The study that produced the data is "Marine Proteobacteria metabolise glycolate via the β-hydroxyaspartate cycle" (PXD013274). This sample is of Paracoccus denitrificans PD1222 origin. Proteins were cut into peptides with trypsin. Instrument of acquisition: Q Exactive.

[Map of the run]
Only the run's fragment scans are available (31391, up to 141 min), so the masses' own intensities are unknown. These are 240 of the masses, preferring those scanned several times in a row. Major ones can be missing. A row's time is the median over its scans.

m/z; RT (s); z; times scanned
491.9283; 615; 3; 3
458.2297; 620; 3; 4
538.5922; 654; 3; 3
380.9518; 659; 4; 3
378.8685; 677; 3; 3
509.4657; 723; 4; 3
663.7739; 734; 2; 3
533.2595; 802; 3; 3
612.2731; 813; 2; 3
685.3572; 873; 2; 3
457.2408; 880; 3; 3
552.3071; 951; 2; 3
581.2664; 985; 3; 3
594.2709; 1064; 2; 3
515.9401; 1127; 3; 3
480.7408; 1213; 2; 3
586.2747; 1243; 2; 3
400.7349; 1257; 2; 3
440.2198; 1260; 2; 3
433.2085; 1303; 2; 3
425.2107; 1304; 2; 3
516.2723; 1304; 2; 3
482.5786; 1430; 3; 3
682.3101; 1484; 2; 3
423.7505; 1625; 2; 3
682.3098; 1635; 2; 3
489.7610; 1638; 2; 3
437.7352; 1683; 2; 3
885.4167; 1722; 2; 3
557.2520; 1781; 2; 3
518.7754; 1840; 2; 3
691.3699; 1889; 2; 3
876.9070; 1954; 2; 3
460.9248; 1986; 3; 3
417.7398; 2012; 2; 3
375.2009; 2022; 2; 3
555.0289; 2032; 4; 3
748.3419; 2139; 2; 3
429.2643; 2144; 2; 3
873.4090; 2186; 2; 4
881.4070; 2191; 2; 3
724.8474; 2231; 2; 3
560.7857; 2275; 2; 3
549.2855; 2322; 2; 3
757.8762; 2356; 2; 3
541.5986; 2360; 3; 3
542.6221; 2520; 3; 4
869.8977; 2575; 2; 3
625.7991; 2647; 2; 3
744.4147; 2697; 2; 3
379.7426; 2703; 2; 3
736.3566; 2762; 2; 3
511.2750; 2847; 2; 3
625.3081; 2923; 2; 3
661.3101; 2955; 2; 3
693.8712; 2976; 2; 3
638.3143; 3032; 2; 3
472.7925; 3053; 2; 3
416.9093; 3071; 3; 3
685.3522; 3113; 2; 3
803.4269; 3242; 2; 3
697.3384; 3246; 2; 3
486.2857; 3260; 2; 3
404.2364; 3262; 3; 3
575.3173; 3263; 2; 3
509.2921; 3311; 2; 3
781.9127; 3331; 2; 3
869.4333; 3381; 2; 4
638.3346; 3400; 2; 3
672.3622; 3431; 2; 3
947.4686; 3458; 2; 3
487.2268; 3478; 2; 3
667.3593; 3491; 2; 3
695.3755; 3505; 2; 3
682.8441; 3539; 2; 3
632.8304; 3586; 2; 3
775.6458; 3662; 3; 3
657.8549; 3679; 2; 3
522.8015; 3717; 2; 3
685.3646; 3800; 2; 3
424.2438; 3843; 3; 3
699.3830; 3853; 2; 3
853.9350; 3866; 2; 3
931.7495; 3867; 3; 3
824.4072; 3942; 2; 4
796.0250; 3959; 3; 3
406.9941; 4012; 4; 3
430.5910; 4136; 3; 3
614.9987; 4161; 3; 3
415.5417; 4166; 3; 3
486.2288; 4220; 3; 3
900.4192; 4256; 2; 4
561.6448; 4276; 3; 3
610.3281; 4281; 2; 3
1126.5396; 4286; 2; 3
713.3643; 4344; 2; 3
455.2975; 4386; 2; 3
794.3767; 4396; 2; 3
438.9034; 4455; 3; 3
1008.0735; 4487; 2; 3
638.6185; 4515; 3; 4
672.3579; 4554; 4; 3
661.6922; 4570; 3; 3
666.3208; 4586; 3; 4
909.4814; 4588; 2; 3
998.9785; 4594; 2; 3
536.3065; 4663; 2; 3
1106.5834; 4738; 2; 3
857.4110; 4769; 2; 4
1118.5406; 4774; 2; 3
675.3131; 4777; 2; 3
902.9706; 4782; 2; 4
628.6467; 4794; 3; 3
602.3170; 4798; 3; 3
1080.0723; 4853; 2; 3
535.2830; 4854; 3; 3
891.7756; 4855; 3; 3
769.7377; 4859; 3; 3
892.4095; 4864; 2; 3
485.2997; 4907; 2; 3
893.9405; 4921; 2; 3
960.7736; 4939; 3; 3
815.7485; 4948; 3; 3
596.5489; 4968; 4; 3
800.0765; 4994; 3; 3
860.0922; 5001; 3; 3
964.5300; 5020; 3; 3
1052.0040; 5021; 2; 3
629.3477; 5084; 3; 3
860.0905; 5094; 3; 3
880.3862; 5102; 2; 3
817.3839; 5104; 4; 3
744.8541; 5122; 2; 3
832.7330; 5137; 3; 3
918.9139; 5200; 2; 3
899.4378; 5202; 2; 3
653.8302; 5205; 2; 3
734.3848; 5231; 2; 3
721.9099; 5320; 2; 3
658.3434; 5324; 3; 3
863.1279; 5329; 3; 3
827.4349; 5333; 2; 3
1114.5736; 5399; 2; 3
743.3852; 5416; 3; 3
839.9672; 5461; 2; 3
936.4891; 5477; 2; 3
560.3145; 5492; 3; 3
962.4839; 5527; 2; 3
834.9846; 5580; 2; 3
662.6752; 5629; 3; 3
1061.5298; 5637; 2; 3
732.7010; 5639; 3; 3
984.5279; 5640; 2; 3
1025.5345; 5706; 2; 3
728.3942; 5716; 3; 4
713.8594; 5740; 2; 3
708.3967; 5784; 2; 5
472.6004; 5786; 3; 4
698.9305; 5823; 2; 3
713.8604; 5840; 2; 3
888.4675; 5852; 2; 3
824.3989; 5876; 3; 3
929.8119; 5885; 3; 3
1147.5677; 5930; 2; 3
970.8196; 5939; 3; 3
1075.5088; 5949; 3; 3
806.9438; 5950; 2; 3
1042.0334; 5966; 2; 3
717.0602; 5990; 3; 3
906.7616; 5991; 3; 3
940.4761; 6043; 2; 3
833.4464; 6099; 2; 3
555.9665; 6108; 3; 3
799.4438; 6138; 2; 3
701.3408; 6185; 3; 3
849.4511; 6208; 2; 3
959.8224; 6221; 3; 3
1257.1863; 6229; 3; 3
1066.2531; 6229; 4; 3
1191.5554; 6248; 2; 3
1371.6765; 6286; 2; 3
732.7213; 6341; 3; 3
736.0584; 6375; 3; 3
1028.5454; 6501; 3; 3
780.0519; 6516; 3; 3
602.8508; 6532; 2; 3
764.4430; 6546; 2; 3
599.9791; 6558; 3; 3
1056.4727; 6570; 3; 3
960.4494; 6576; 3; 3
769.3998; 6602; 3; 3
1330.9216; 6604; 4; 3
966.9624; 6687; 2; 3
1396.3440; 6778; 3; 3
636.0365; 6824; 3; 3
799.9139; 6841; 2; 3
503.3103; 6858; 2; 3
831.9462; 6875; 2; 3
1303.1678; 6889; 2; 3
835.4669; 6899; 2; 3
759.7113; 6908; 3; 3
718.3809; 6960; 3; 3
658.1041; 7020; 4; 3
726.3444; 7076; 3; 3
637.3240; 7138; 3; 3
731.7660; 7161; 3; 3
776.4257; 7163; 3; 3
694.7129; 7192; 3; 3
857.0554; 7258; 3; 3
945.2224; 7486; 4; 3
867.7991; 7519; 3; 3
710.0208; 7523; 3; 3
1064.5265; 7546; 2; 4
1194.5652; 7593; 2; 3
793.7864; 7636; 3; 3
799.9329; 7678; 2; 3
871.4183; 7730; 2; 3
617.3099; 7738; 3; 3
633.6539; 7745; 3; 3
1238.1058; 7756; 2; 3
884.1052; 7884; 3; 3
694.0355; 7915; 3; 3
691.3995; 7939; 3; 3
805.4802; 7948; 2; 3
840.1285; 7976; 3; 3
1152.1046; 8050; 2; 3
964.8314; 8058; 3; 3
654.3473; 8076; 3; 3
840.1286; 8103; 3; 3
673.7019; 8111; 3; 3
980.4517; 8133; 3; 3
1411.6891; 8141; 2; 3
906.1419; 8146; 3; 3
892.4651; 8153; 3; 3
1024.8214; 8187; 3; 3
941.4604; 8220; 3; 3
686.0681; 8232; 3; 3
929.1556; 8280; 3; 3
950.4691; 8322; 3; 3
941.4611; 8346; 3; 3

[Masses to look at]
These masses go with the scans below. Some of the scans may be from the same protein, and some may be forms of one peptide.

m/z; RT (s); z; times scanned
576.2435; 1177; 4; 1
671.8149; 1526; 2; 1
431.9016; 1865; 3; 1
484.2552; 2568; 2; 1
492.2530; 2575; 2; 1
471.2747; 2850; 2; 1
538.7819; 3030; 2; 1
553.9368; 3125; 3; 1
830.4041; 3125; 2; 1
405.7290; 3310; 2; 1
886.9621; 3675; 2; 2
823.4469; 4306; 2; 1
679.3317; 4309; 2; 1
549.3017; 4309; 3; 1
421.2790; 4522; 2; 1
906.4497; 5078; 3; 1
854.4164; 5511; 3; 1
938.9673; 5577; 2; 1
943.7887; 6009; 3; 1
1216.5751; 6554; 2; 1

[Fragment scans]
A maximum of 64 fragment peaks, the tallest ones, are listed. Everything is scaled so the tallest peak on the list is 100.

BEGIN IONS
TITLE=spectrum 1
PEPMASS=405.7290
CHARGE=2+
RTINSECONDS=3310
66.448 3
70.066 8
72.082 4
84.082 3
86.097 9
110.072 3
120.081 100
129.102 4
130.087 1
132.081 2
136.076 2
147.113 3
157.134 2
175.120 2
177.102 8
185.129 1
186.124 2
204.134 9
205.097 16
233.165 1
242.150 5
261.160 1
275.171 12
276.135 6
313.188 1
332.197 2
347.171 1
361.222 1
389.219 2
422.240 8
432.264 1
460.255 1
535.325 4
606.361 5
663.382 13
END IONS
Top candidate: FGALFAGK
Confidence: 99%
From: Sporulation domain protein (Pden_1869, A1B372)
Fragment assignments: immonium K-NH3 at 84.08, immonium L/I at 86.10, immonium F at 120.08, y1-H2O at 129.10, y1-NH3 at 130.09, y1 at 147.11, int(AL-CO) at 157.13, a2 at 177.10, int(AL) at 185.13, y2-H2O at 186.12, y2 at 204.13, b2 at 205.10, int(LF-CO) at 233.17, int(GAL) at 242.15, int(LF) at 261.16, y3 at 275.17, b3 at 276.14, y7^2 at 332.20, a4 at 361.22, b4 at 389.22, y4 at 422.24, y5 at 535.33, y6 at 606.36, y7 at 663.38

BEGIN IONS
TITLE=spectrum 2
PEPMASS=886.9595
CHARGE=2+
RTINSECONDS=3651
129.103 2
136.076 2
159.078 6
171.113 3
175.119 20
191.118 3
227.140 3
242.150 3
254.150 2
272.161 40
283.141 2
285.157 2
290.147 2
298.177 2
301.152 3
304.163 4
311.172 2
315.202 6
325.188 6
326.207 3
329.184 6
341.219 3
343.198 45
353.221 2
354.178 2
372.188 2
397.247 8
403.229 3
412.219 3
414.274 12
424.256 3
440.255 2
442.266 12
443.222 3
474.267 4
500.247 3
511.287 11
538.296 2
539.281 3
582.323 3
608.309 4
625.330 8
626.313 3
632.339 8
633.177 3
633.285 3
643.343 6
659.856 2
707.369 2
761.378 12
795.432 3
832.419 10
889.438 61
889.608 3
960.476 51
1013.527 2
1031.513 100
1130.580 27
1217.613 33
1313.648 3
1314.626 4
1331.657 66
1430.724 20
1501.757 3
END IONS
Top candidate: TGLAVNSVAAGAESAAVER
Confidence: 99%
From: Sporulation domain protein (Pden_1869, A1B372)
Fragment assignments: b2 at 159.08, int(GL) at 171.11, y1 at 175.12, int(GLA) at 242.15, b3-H2O at 254.15, b3 at 272.16, int(VNS-H2O) at 283.14, int(AVN) at 285.16, int(VNS) at 301.15, y2 at 304.16, a4 at 315.20, b4-H2O at 325.19, int(SVAA) at 329.18, int(GLAV) at 341.22, b4 at 343.20, int(AVNS) at 372.19, y3 at 403.23, a5 at 414.27, b5-H2O at 424.26, b5 at 442.27, y4 at 474.27, b6-H2O at 538.30, b6-NH3 at 539.28, b7-H2O at 625.33, b7-NH3 at 626.31, y6 at 632.34, b7 at 643.34, y7 at 761.38, b9-H2O at 795.43, y8 at 832.42, y9 at 889.44, y10 at 960.48, y11 at 1031.51, y12 at 1130.58, y13 at 1217.61, y14-H2O at 1313.65, y14-NH3 at 1314.63, y14 at 1331.66, y15 at 1430.72, y16 at 1501.76

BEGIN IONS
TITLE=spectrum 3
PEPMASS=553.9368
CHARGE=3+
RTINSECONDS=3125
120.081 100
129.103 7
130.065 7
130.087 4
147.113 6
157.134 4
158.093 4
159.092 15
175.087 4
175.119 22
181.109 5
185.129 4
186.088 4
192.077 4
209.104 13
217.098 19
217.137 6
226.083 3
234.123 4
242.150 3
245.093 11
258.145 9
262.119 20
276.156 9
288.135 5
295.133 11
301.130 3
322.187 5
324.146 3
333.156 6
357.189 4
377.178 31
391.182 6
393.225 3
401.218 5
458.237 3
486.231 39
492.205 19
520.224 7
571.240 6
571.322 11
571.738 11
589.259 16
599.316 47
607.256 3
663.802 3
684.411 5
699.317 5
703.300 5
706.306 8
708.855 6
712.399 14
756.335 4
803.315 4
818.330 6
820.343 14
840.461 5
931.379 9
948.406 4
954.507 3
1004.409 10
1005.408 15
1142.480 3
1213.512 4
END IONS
Top candidate: RAEEILQNWEDEK
Confidence: 99%
From: Glutamate synthase [NADPH] large chain (Pden_0488, A1AZA6)
Fragment assignments: y1-H2O at 129.10, y1-NH3 at 130.09, y1 at 147.11, immonium W at 159.09, y2-H2O at 258.15, y2 at 276.16, b3 at 357.19, y3 at 391.18, a4 at 458.24, b4 at 486.23, y4 at 520.22, a5 at 571.32, b5 at 599.32, y5 at 706.31, b6 at 712.40, y6-NH3 at 803.32, y6 at 820.34, b7 at 840.46, y7-NH3 at 931.38, y7 at 948.41, b8 at 954.51

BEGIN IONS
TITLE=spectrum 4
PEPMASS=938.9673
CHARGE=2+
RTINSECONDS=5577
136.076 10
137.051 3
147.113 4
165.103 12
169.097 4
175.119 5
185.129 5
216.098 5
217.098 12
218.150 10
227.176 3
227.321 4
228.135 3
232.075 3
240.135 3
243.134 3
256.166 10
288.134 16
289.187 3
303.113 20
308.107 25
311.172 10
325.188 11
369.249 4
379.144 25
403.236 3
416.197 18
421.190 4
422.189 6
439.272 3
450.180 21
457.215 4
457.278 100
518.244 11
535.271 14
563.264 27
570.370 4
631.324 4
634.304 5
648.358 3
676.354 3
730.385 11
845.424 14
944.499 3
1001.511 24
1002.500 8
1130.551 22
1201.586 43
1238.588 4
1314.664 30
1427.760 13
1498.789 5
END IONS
Top candidate: FC(cam)AALIAEGVDC(cam)IPAAAK
Confidence: 99%
From: Sporulation domain protein (Pden_1869, A1B372)
Fragment assignments: y1 at 147.11, int(PA) at 169.10, int(AL) at 185.13, y2 at 218.15, int(LI) at 227.18, int(C(cam)A) at 232.08, int(PAA) at 240.14, int(AAL) at 256.17, y3 at 289.19, int(C(cam)AA) at 303.11, b2 at 308.11, int(PAAA) at 311.17, int(AALI) at 369.25, b3 at 379.14, int(C(cam)AAL) at 416.20, a4 at 422.19, b4 at 450.18, y5 at 457.28, a5 at 535.27, b5 at 563.26, y6 at 570.37, a6 at 648.36, b6 at 676.35, y7 at 730.39, y8 at 845.42, y9 at 944.50, y10 at 1001.51, y11 at 1130.55, y12 at 1201.59, y13 at 1314.66, y14 at 1427.76, y15 at 1498.79

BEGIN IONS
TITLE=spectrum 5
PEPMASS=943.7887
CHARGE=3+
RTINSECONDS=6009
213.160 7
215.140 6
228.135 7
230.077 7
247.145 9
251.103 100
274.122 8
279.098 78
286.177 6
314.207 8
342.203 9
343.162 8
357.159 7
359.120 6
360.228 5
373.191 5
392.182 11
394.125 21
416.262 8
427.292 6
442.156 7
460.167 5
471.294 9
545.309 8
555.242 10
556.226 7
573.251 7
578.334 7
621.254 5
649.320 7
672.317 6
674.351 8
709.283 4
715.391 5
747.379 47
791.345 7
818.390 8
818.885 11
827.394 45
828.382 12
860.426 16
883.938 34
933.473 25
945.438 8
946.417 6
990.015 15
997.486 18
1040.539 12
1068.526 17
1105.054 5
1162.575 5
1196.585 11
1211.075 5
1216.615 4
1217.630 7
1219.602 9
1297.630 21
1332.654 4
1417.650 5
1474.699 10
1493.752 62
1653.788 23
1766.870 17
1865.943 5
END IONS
Top candidate: DYINDETLVLC(cam)PVTQAHWEEQLR
Confidence: 99%
From: Glutamate synthase [NADPH] large chain (Pden_0488, A1AZA6)
Fragment assignments: int(LV) at 213.16, int(TL) at 215.14, int(IN) at 228.14, int(ND) at 230.08, a2 at 251.10, int(LC(cam)) at 274.12, b2 at 279.10, int(TLV) at 314.21, int(IND) at 343.16, int(C(cam)PV) at 357.16, int(NDE) at 359.12, int(VLC(cam)) at 373.19, b3 at 392.18, y3 at 416.26, int(TLVL) at 427.29, int(NDET) at 460.17, y4 at 545.31, b5 at 621.25, y10^2 at 649.32, y5 at 674.35, y12^2 at 747.38, y13-H2O^2 at 818.39, y13-NH3^2 at 818.89, y13^2 at 827.39, y6 at 860.43, y14^2 at 883.94, y15^2 at 933.47, b8-H2O at 946.42, y16^2 at 990.02, y7 at 997.49, y17^2 at 1040.54, y8 at 1068.53, y18^2 at 1105.05, y19^2 at 1162.58, y9 at 1196.59, y20-NH3^2 at 1211.08, y20^2 at 1219.60, y10 at 1297.63, y12 at 1493.75, y13 at 1653.79, y14 at 1766.87, y15 at 1865.94
Likely also present: DYDFSVVLPQHNEGQPHFSTPDDFGDLHGNLFK (4+, m/z 943.94): b3 at 394.13, y5 at 578.33, y6 at 715.39, y13 at 1474.70

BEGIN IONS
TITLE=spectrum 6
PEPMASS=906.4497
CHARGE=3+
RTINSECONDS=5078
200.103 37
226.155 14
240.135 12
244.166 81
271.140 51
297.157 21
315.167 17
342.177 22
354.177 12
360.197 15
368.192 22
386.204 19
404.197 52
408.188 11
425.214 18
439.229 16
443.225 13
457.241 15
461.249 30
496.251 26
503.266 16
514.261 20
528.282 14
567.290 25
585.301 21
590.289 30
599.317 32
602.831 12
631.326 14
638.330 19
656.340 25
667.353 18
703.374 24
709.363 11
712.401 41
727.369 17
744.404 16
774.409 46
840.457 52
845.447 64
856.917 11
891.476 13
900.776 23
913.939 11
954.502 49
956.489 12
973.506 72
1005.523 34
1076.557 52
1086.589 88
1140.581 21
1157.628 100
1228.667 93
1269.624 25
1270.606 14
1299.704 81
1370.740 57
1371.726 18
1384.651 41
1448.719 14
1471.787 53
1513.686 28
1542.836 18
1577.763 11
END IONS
Compared with scan 3, this peptide measures about 1057.54 Da heavier. Recurring here: that scan's b5, b6, b7 and b8. Moved by the same mass: scan 3's y3 to 1448.72 (y12 here), y4 to 1577.76 (y13 here).
Top candidate: RAEEILQNWEDEKANFLQVC(cam)PK
Confidence: 99%
From: Glutamate synthase [NADPH] large chain (Pden_0488, A1AZA6)
Fragment assignments: y2-H2O at 226.16, y2 at 244.17, y3 at 404.20, y4 at 503.27, b5 at 599.32, y10^2 at 602.83, y5 at 631.33, y11^2 at 667.35, b6 at 712.40, y6 at 744.40, b7 at 840.46, b14^2 at 856.92, y7 at 891.48, prec-NH3^3 at 900.78, b15^2 at 913.94, b8 at 954.50, y8 at 1005.52, y9 at 1076.56, b9 at 1140.58, b10 at 1269.62, b11 at 1384.65, y12 at 1448.72, b12 at 1513.69, y13 at 1577.76
Likely also present: AQAATAAAALQAAIETGGAR (2+, m/z 906.98): b2 at 200.10, b3 at 271.14, b4 at 342.18, y4 at 360.20, b5 at 443.23, y5 at 461.25, b6 at 514.26, b7 at 585.30, y6 at 590.29, b8 at 656.34, y7 at 703.37, y8 at 774.41, y9 at 845.45, y10 at 973.51, y11 at 1086.59, y12 at 1157.63, y13 at 1228.67, y14 at 1299.70, y15 at 1370.74, y16 at 1471.79

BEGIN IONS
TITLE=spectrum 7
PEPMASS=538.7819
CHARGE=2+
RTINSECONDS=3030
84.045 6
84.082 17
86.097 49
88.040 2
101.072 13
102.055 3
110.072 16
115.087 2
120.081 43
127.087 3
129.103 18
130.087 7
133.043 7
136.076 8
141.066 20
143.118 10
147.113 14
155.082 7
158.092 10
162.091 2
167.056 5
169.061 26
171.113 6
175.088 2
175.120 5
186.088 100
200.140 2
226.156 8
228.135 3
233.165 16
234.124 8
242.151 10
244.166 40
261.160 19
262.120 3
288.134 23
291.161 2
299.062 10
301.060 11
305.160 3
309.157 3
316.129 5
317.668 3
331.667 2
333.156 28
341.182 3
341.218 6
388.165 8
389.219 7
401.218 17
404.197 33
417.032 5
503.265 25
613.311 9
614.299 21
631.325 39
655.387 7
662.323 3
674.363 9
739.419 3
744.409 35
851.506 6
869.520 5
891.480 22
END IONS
Against scan 6, this peptide measures about 1640.78 Da lighter. Recurring here: scan 6's y2, y3, y4, y5, y6 and y7.
Top candidate: ANFLQVC(cam)PK
Confidence: 99%
From: Glutamate synthase [NADPH] large chain (Pden_0488, A1AZA6)
Fragment assignments: immonium Q-NH3 at 84.05, immonium K-NH3 at 84.08, immonium L/I at 86.10, immonium Q at 101.07, immonium F at 120.08, y1-H2O at 129.10, y1-NH3 at 130.09, immonium C(cam) at 133.04, y1 at 147.11, a2 at 158.09, b2-NH3 at 169.06, b2 at 186.09, int(QV-CO) at 200.14, y2-H2O at 226.16, int(QV) at 228.14, int(FL-CO) at 233.17, int(NF-CO) at 234.12, int(LQ) at 242.15, y2 at 244.17, int(FL) at 261.16, int(NF) at 262.12, a3 at 305.16, b3-NH3 at 316.13, b3 at 333.16, int(LQV) at 341.22, int(QVC(cam)) at 388.17, int(FLQ) at 389.22, y3 at 404.20, y4 at 503.27, y5-NH3 at 614.30, y5 at 631.33, y6 at 744.41, y7 at 891.48

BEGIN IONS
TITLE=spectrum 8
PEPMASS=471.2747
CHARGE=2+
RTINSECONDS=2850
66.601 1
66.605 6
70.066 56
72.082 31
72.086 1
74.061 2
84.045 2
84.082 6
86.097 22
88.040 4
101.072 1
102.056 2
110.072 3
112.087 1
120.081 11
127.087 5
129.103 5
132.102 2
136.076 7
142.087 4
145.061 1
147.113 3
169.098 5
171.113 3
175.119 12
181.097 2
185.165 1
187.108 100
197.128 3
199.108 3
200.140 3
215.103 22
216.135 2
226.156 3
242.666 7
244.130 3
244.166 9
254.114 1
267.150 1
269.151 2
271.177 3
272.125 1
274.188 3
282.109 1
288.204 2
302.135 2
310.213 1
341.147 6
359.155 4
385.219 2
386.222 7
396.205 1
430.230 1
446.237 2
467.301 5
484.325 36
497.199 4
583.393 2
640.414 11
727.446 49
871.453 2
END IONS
Top candidate: DVSGVPVIR
Confidence: 99%
From: Sporulation domain protein (Pden_1869, A1B372)
Fragment assignments: immonium P at 70.07, immonium V at 72.08, immonium L/I at 86.10, a1 at 88.04, immonium R-NH3 at 112.09, int(SG) at 145.06, y1 at 175.12, a2 at 187.11, int(VP) at 197.13, b2 at 215.10, y4^2 at 242.67, int(VSG) at 244.13, y2-NH3 at 271.18, y2 at 288.20, b3 at 302.14, int(PVI) at 310.21, b4-H2O at 341.15, b4 at 359.16, y4-NH3 at 467.30, y4 at 484.33, y5 at 583.39, y6 at 640.41, y7 at 727.45

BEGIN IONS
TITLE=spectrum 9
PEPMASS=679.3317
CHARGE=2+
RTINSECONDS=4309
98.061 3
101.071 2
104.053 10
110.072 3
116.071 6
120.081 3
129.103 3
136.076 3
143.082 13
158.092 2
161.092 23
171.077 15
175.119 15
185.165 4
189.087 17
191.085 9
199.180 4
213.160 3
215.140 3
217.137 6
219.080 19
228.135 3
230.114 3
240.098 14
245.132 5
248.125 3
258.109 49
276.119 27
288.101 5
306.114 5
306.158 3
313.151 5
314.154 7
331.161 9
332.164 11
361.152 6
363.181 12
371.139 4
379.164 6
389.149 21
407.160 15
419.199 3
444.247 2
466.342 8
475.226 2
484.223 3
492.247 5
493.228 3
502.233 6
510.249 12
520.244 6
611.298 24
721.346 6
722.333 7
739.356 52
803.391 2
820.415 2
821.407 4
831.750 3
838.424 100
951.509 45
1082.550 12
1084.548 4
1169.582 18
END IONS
Top candidate: TSSMIVQTFGMR
Confidence: 99%
From: Glutamate synthase [NADPH] large chain (Pden_0488, A1AZA6)
Fragment assignments: immonium Q at 101.07, immonium M at 104.05, immonium F at 120.08, y1-NH3 at 158.09, a2 at 161.09, b2-H2O at 171.08, y1 at 175.12, int(IV-CO) at 185.17, b2 at 189.09, int(SM-CO) at 191.09, int(IV) at 213.16, int(MI-CO) at 217.14, int(SM) at 219.08, int(VQ) at 228.14, int(QT) at 230.11, int(MI) at 245.13, a3 at 248.13, b3-H2O at 258.11, b3 at 276.12, int(SSM-H2O) at 288.10, int(SSM) at 306.11, y2 at 306.16, int(SMI-H2O) at 314.15, int(SMI) at 332.16, y3 at 363.18, a4 at 379.16, b4-H2O at 389.15, b4 at 407.16, int(SSMI) at 419.20, a5 at 492.25, y4-NH3 at 493.23, b5-H2O at 502.23, y4 at 510.25, b5 at 520.24, y5 at 611.30, y6-H2O at 721.35, y6-NH3 at 722.33, y6 at 739.36, y7-H2O at 820.42, y7 at 838.42, y8 at 951.51, y9 at 1082.55, y10 at 1169.58

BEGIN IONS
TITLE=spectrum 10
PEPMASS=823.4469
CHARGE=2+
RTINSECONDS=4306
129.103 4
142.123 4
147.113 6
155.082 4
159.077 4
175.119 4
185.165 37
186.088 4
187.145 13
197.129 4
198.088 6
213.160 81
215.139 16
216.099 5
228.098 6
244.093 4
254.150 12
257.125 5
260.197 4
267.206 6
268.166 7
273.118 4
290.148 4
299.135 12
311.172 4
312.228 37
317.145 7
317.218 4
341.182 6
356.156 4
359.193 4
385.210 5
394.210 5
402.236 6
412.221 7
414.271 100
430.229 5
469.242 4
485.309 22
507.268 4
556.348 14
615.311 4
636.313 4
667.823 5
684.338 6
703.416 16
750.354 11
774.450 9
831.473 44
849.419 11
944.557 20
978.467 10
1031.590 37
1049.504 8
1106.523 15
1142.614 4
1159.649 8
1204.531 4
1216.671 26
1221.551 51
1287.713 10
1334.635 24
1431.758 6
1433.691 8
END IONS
Top candidate: LTGSAGQSLGAFAAPGLK
Confidence: 99%
From: Glutamate synthase [NADPH] large chain (Pden_0488, A1AZA6)
Fragment assignments: y1-H2O at 129.10, y1 at 147.11, int(PG) at 155.08, int(TG) at 159.08, int(GQ) at 186.09, a2 at 187.15, b2-H2O at 197.13, int(QS-H2O) at 198.09, b2 at 215.14, int(QS) at 216.10, b3-H2O at 254.15, int(AGQ) at 257.13, y2 at 260.20, int(PGL) at 268.17, int(GQS) at 273.12, int(AFA) at 290.15, int(TGSA) at 317.15, y3 at 317.22, b4-H2O at 341.18, b4 at 359.19, a5 at 402.24, b5-H2O at 412.22, y4 at 414.27, b5 at 430.23, b6-H2O at 469.24, y5 at 485.31, y6 at 556.35, b7 at 615.31, b8-H2O at 684.34, y7 at 703.42, y8 at 774.45, y9 at 831.47, y10 at 944.56, y11 at 1031.59, y12-NH3 at 1142.61, y12 at 1159.65, y13 at 1216.67, y14 at 1287.71, y16 at 1431.76
Likely also present: VLVIDGAEVNENFAR (2+, m/z 823.43): y1 at 175.12, b2 at 213.16, b3 at 312.23, y4 at 507.27, y5 at 636.31, y6 at 750.35, y7 at 849.42, y8 at 978.47, y9 at 1049.50, y10 at 1106.52, y11 at 1221.55, y12 at 1334.64

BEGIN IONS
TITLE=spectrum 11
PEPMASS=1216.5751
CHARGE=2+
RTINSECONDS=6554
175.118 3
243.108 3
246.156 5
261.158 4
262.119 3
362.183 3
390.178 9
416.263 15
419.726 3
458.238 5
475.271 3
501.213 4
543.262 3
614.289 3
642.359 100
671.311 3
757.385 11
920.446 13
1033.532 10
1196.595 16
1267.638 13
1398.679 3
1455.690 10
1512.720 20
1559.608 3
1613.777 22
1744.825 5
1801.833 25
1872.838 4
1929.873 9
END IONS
Top candidate: IGANFGAGMTGGMAYLYDPEGLAR
Confidence: 99%
From: Glutamate synthase [NADPH] large chain (Pden_0488, A1AZA6)
Fragment assignments: y1 at 175.12, int(GAN) at 243.11, y2 at 246.16, int(NF) at 262.12, int(GANF) at 390.18, y4 at 416.26, b6-NH3 at 543.26, b7-NH3 at 614.29, y6 at 642.36, b8-NH3 at 671.31, y7 at 757.39, b10 at 920.45, y9 at 1033.53, y10 at 1196.60, y11 at 1267.64, y12 at 1398.68, y13 at 1455.69, b16 at 1512.72, y15 at 1613.78, y16 at 1744.83, y17 at 1801.83, y18 at 1872.84, y19 at 1929.87

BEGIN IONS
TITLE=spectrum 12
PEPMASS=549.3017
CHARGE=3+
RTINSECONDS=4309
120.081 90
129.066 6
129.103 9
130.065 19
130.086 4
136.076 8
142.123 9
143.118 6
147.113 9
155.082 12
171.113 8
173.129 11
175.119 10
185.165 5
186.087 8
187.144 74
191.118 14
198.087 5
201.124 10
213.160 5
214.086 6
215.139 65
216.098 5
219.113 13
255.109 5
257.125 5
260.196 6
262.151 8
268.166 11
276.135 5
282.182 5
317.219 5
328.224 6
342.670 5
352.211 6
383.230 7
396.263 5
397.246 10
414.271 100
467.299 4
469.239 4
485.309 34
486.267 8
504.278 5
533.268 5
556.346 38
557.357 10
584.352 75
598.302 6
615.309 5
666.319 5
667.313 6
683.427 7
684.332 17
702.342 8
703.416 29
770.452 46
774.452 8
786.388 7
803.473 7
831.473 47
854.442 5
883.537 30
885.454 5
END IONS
Same neutral mass as scan 10, at another charge and at about the same time. Recurring here: that scan's y2, y3, y4, y5, y6, y7, y8 and y9.
Top candidate: LTGSAGQSLGAFAAPGLK
Confidence: 99%
From: Glutamate synthase [NADPH] large chain (Pden_0488, A1AZA6)
Fragment assignments: immonium F at 120.08, int(AG) at 129.07, y1-H2O at 129.10, y1-NH3 at 130.09, int(LG-CO) at 143.12, y1 at 147.11, int(PG) at 155.08, int(LG) at 171.11, int(SL-CO) at 173.13, int(GQ) at 186.09, a2 at 187.14, int(AF-CO) at 191.12, int(QS-H2O) at 198.09, int(SL) at 201.12, b2 at 215.14, int(QS) at 216.10, int(AF) at 219.11, int(AGQ) at 257.13, y2 at 260.20, int(PGL) at 268.17, int(GAF) at 276.14, y3 at 317.22, y7^2 at 352.21, y4-H2O at 396.26, y4-NH3 at 397.25, y4 at 414.27, b6-H2O at 469.24, y5 at 485.31, y6 at 556.35, b7 at 615.31, b8-H2O at 684.33, b8 at 702.34, y7 at 703.42, y8 at 774.45, y9 at 831.47, b10-H2O at 854.44
Likely also present: TLISVPAGLAR (2+, m/z 549.34): y1 at 175.12, b3 at 328.22, y6 at 584.35, y8 at 770.45, y9 at 883.54

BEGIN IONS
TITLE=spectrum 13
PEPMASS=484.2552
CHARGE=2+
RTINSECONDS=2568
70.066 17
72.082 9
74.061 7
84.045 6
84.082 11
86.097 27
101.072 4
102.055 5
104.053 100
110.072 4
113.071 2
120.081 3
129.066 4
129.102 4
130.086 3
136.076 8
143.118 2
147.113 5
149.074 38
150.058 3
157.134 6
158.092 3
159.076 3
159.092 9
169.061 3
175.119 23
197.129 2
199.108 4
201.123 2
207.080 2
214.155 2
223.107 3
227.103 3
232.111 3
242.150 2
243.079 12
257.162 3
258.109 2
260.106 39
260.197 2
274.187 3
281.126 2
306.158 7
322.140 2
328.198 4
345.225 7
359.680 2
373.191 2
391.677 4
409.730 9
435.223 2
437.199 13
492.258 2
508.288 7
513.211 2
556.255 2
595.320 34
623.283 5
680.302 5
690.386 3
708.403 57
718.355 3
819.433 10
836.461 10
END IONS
Top candidate: MQLSYAVR
Confidence: 99%
From: Glutamate synthase [NADPH] large chain (Pden_0488, A1AZA6)
Fragment assignments: immonium V at 72.08, immonium Q-NH3 at 84.05, immonium L/I at 86.10, immonium Q at 101.07, immonium M at 104.05, immonium Y at 136.08, y1-NH3 at 158.09, y1 at 175.12, int(LS) at 201.12, int(QL-CO) at 214.16, a2 at 232.11, int(QL) at 242.15, b2-NH3 at 243.08, y2-NH3 at 257.16, b2 at 260.11, y2 at 274.19, int(SYA) at 322.14, y3-NH3 at 328.20, y3 at 345.23, b3 at 373.19, y7-H2O^2 at 409.73, int(LSYA) at 435.22, y4 at 508.29, y5 at 595.32, b5 at 623.28, y6-H2O at 690.39, y6 at 708.40, y7-NH3 at 819.43, y7 at 836.46

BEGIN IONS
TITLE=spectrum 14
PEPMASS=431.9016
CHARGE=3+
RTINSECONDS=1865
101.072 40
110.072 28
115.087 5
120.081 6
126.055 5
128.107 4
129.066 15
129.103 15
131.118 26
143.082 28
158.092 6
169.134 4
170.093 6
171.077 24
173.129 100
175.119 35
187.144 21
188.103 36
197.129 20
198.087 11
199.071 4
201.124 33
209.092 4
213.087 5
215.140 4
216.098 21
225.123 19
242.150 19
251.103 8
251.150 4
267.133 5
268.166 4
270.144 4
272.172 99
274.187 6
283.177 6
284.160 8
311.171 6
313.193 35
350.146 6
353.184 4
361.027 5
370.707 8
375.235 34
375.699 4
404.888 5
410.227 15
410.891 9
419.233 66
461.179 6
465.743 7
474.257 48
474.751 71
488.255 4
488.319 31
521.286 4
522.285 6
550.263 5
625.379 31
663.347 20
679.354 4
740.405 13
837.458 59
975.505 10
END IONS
Top candidate: NTLQPDHLTVR
Confidence: 99%
From: Glutamate synthase [NADPH] large chain (Pden_0488, A1AZA6)
Fragment assignments: immonium Q at 101.07, immonium H at 110.07, y1-NH3 at 158.09, int(TV-CO) at 173.13, y1 at 175.12, int(TL-CO) at 187.14, a2 at 188.10, int(TL-H2O) at 197.13, b2-H2O at 198.09, b2-NH3 at 199.07, int(TV) at 201.12, int(PD) at 213.09, int(TL) at 215.14, b2 at 216.10, int(LQ) at 242.15, int(HL) at 251.15, y2 at 274.19, b3-H2O at 311.17, y5^2 at 313.19, int(PDH) at 350.15, y6^2 at 370.71, y3 at 375.24, y7-H2O^2 at 410.23, y7^2 at 419.23, y8-H2O^2 at 474.26, y8-NH3^2 at 474.75, y4 at 488.32, y5 at 625.38, int(PDHLTV) at 663.35, y6 at 740.41, y7 at 837.46

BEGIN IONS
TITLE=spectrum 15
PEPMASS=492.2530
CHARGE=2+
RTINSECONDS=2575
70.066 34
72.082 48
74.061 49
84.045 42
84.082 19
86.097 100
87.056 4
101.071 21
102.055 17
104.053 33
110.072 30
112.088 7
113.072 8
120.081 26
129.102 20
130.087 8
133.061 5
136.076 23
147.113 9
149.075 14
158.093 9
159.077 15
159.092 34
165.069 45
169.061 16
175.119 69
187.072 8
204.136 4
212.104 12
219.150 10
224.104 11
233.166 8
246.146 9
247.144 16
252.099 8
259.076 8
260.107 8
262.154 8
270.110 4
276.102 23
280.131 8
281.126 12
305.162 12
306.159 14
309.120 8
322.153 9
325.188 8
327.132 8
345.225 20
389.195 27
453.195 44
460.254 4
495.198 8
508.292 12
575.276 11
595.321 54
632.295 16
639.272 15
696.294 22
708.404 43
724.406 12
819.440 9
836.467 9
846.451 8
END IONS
Compared with scan 13, the neutral mass is about 16.00 Da heavier. The peaks in common include scan 13's y1, y3, y4, y5, y6 and y7. Shifted by that mass: scan 13's b2 to 276.10.
Top candidate: M(ox)QLSYAVR
Confidence: 99%
From: Glutamate synthase [NADPH] large chain (Pden_0488, A1AZA6)
Fragment assignments: immonium V at 72.08, immonium Q-NH3 at 84.05, immonium L/I at 86.10, immonium Q at 101.07, immonium M at 104.05, immonium R-NH3 at 112.09, immonium Y at 136.08, y1-NH3 at 158.09, y1 at 175.12, b2-CH4SO at 212.10, b2-NH3 at 259.08, b2 at 276.10, b3-CH4SO at 325.19, y3 at 345.23, prec-CH4SO^2 at 460.25, y4 at 508.29, y5 at 595.32, y6 at 708.40, y7-NH3 at 819.44, y7 at 836.47

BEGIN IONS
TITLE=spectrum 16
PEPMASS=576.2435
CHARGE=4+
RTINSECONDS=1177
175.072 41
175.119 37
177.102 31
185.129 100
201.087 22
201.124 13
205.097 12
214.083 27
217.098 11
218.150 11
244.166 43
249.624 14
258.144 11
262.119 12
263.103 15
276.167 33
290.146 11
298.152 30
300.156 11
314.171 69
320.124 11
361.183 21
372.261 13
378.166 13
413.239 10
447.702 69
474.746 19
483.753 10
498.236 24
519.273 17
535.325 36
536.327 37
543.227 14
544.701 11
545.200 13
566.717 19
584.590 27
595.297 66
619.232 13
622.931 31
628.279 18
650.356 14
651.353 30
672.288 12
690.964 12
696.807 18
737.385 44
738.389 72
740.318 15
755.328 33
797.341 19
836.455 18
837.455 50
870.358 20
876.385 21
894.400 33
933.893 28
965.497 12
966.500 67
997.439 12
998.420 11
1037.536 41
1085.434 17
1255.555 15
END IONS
Top candidate: SSGGFDGSQSHGLSQDC(cam)PHADR
Confidence: 99%
From: Sporulation domain protein (Pden_1869, A1B372)
Fragment assignments: b2 at 175.07, y1 at 175.12, b3-H2O at 214.08, y4^2 at 249.62, int(GLS) at 258.14, int(GGF) at 262.12, y2 at 290.15, y5^2 at 298.15, int(GFD) at 320.12, y3 at 361.18, y6^2 at 378.17, y4 at 498.24, y9^2 at 543.23, y16^3 at 584.59, y5 at 595.30, y17^3 at 622.93, y11^2 at 628.28, y19^3 at 690.96, y12^2 at 696.81, y13^2 at 740.32, y6 at 755.33, y7 at 870.36, y16^2 at 876.39, y17^2 at 933.89, y8 at 998.42, y9 at 1085.43, y11 at 1255.56

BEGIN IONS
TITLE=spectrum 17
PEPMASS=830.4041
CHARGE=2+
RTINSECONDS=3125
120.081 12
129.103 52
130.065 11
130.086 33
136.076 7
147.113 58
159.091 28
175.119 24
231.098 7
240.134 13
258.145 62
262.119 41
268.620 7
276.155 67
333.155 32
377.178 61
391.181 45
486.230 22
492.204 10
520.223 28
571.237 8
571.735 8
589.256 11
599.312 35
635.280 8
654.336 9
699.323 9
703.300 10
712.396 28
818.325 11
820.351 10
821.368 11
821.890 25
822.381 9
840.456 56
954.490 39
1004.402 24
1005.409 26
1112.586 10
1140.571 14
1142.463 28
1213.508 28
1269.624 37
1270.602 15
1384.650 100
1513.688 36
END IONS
Same neutral mass as scan 3, in a different charge state and at about the same time. Shared peaks include scan 3's b6, b7, b8, y1, y2, y3, y4 and y6.
Top candidate: RAEEILQNWEDEK
Confidence: 99%
From: Glutamate synthase [NADPH] large chain (Pden_0488, A1AZA6)
Fragment assignments: y1-H2O at 129.10, y1-NH3 at 130.09, y1 at 147.11, immonium W at 159.09, y2-H2O at 258.15, y2 at 276.16, y3 at 391.18, b4 at 486.23, y4 at 520.22, b5 at 599.31, b6 at 712.40, y6 at 820.35, prec-NH3^2 at 821.89, b7 at 840.46, b8 at 954.49, a9 at 1112.59, b9 at 1140.57, b10 at 1269.62, b11 at 1384.65, b12 at 1513.69

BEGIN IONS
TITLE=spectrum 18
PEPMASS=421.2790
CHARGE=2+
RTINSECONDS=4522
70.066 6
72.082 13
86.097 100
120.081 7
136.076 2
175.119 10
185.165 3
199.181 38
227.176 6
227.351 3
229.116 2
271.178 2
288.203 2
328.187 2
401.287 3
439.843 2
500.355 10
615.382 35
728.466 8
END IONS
Top candidate: LLDVLIR
Confidence: 99%
From: Two component transcriptional regulator, winged helix family (Pden_0079, A1AY52)
Fragment assignments: immonium V at 72.08, immonium L/I at 86.10, y1 at 175.12, a2 at 199.18, b2 at 227.18, y2-NH3 at 271.18, y2 at 288.20, int(LDV) at 328.19, y3 at 401.29, y4 at 500.36, y5 at 615.38, y6 at 728.47

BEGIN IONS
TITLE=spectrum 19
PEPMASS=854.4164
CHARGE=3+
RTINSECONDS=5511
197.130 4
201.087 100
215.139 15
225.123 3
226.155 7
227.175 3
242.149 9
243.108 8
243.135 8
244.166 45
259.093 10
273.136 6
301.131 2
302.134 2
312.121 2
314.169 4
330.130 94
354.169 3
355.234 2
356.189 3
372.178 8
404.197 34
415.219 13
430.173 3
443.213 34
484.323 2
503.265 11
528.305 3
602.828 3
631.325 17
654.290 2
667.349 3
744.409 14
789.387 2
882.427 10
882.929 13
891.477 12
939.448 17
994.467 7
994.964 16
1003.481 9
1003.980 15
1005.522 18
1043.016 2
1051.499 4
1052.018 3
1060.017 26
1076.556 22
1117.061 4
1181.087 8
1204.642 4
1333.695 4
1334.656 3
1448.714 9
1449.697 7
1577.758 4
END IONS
Relative to scan 6, this peptide measures about 156.10 Da lighter. Shared peaks include scan 6's y6, y7, y8, y9, y10^2, y11^2, y12 and y13. Moved by the same mass: that scan's b5 to 443.21 (b4 here).
Top candidate: AEEILQNWEDEKANFLQVC(cam)PK
Confidence: 99%
From: Glutamate synthase [NADPH] large chain (Pden_0488, A1AZA6)
Fragment assignments: b2 at 201.09, int(EI-CO) at 215.14, int(EI-H2O) at 225.12, y2-H2O at 226.16, int(IL) at 227.18, int(LQ) at 242.15, int(QN) at 243.11, int(EI) at 243.14, y2 at 244.17, int(EE) at 259.09, int(NW-CO) at 273.14, int(NW) at 301.13, a3 at 302.13, b3-H2O at 312.12, b3 at 330.13, int(EEI-H2O) at 354.17, int(ILQ) at 355.23, int(EEI) at 372.18, y3 at 404.20, a4 at 415.22, int(NWE) at 430.17, b4 at 443.21, y4 at 503.27, y10^2 at 602.83, y5 at 631.33, y11^2 at 667.35, y6 at 744.41, y13^2 at 789.39, y14^2 at 882.43, y14^2 iso1 at 882.93, y7 at 891.48, y15^2 at 939.45, y16-H2O^2 at 994.47, y16-NH3^2 at 994.96, y16^2 at 1003.48, y16^2 iso1 at 1003.98, y8 at 1005.52, y17-NH3^2 at 1051.50, y17^2 at 1060.02, y9 at 1076.56, y19^2 at 1181.09, y10 at 1204.64, y11 at 1333.70, y12 at 1448.71, y13 at 1577.76

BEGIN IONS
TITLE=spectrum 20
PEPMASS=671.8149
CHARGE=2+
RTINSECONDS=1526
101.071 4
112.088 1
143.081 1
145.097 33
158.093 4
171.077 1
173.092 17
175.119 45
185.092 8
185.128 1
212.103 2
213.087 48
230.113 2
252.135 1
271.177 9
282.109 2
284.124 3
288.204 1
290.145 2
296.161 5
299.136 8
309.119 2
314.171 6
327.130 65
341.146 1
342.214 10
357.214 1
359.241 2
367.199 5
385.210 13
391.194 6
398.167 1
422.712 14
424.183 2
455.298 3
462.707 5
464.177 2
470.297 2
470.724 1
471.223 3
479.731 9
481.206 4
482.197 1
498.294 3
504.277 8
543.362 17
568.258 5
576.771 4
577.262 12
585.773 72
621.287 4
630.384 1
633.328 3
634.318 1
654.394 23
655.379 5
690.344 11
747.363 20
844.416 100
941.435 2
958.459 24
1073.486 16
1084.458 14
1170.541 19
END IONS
Top candidate: TAPDNPGGELTDR
Confidence: 99%
From: Sporulation domain protein (Pden_1869, A1B372)
Fragment assignments: immonium R-NH3 at 112.09, a2 at 145.10, y1-NH3 at 158.09, b2 at 173.09, y1 at 175.12, int(PD-CO) at 185.09, int(NP) at 212.10, int(PD) at 213.09, b3-H2O at 252.14, int(APD) at 284.12, y2 at 290.15, int(PDN) at 327.13, int(PGGE) at 341.15, y3 at 391.19, int(APDN) at 398.17, y8^2 at 422.71, int(PDNP) at 424.18, y9-H2O^2 at 470.72, y9-NH3^2 at 471.22, y9^2 at 479.73, b5-H2O at 481.21, y4 at 504.28, y11-H2O^2 at 576.77, y11-NH3^2 at 577.26, y11^2 at 585.77, y12^2 at 621.29, y6 at 690.34, y7 at 747.36, y8 at 844.42, y9-NH3 at 941.44, y9 at 958.46, y10 at 1073.49, y11 at 1170.54

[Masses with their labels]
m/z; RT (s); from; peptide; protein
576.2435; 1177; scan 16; SSGGFDGSQSHGLSQDC(cam)PHADR; Sporulation domain protein (A1B372)
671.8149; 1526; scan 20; TAPDNPGGELTDR; Sporulation domain protein (A1B372)
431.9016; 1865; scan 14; NTLQPDHLTVR; Glutamate synthase [NADPH] large chain (A1AZA6)
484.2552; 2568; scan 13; MQLSYAVR; Glutamate synthase [NADPH] large chain (A1AZA6)
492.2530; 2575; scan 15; M(ox)QLSYAVR; Glutamate synthase [NADPH] large chain (A1AZA6)
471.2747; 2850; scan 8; DVSGVPVIR; Sporulation domain protein (A1B372)
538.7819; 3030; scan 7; ANFLQVC(cam)PK; Glutamate synthase [NADPH] large chain (A1AZA6)
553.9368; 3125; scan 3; RAEEILQNWEDEK; Glutamate synthase [NADPH] large chain (A1AZA6)
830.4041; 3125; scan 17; RAEEILQNWEDEK; Glutamate synthase [NADPH] large chain (A1AZA6)
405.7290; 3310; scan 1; FGALFAGK; Sporulation domain protein (A1B372)
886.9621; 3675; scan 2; TGLAVNSVAAGAESAAVER; Sporulation domain protein (A1B372)
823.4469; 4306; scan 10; LTGSAGQSLGAFAAPGLK; Glutamate synthase [NADPH] large chain (A1AZA6)
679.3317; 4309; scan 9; TSSMIVQTFGMR; Glutamate synthase [NADPH] large chain (A1AZA6)
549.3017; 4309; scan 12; LTGSAGQSLGAFAAPGLK; Glutamate synthase [NADPH] large chain (A1AZA6)
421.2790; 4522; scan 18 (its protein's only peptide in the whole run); LLDVLIR; Two component transcriptional regulator, winged helix family (A1AY52) (rests on one peptide)
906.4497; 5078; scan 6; RAEEILQNWEDEKANFLQVC(cam)PK; Glutamate synthase [NADPH] large chain (A1AZA6)
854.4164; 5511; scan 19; AEEILQNWEDEKANFLQVC(cam)PK; Glutamate synthase [NADPH] large chain (A1AZA6)
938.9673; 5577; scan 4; FC(cam)AALIAEGVDC(cam)IPAAAK; Sporulation domain protein (A1B372)
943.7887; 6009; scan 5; DYINDETLVLC(cam)PVTQAHWEEQLR; Glutamate synthase [NADPH] large chain (A1AZA6)
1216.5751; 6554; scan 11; IGANFGAGMTGGMAYLYDPEGLAR; Glutamate synthase [NADPH] large chain (A1AZA6)

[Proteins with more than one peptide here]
- Scans 1, 2, 4, 8, 16 and 20: 6 peptides of Sporulation domain protein (Pden_1869, A1B372). These scans cover residues 8-29, 99-107, 115-146, 334-341 and 372-389 of its 389 residues.
- Scans 3, 5, 6, 7, 9, 10, 11, 12, 13, 14, 15, 17 and 19: 10 peptides of Glutamate synthase [NADPH] large chain (Pden_0488, A1AZA6). These scans cover residues 1262-1269, 1279-1319, 1413-1459 and 1473-1494 of its 1516 residues.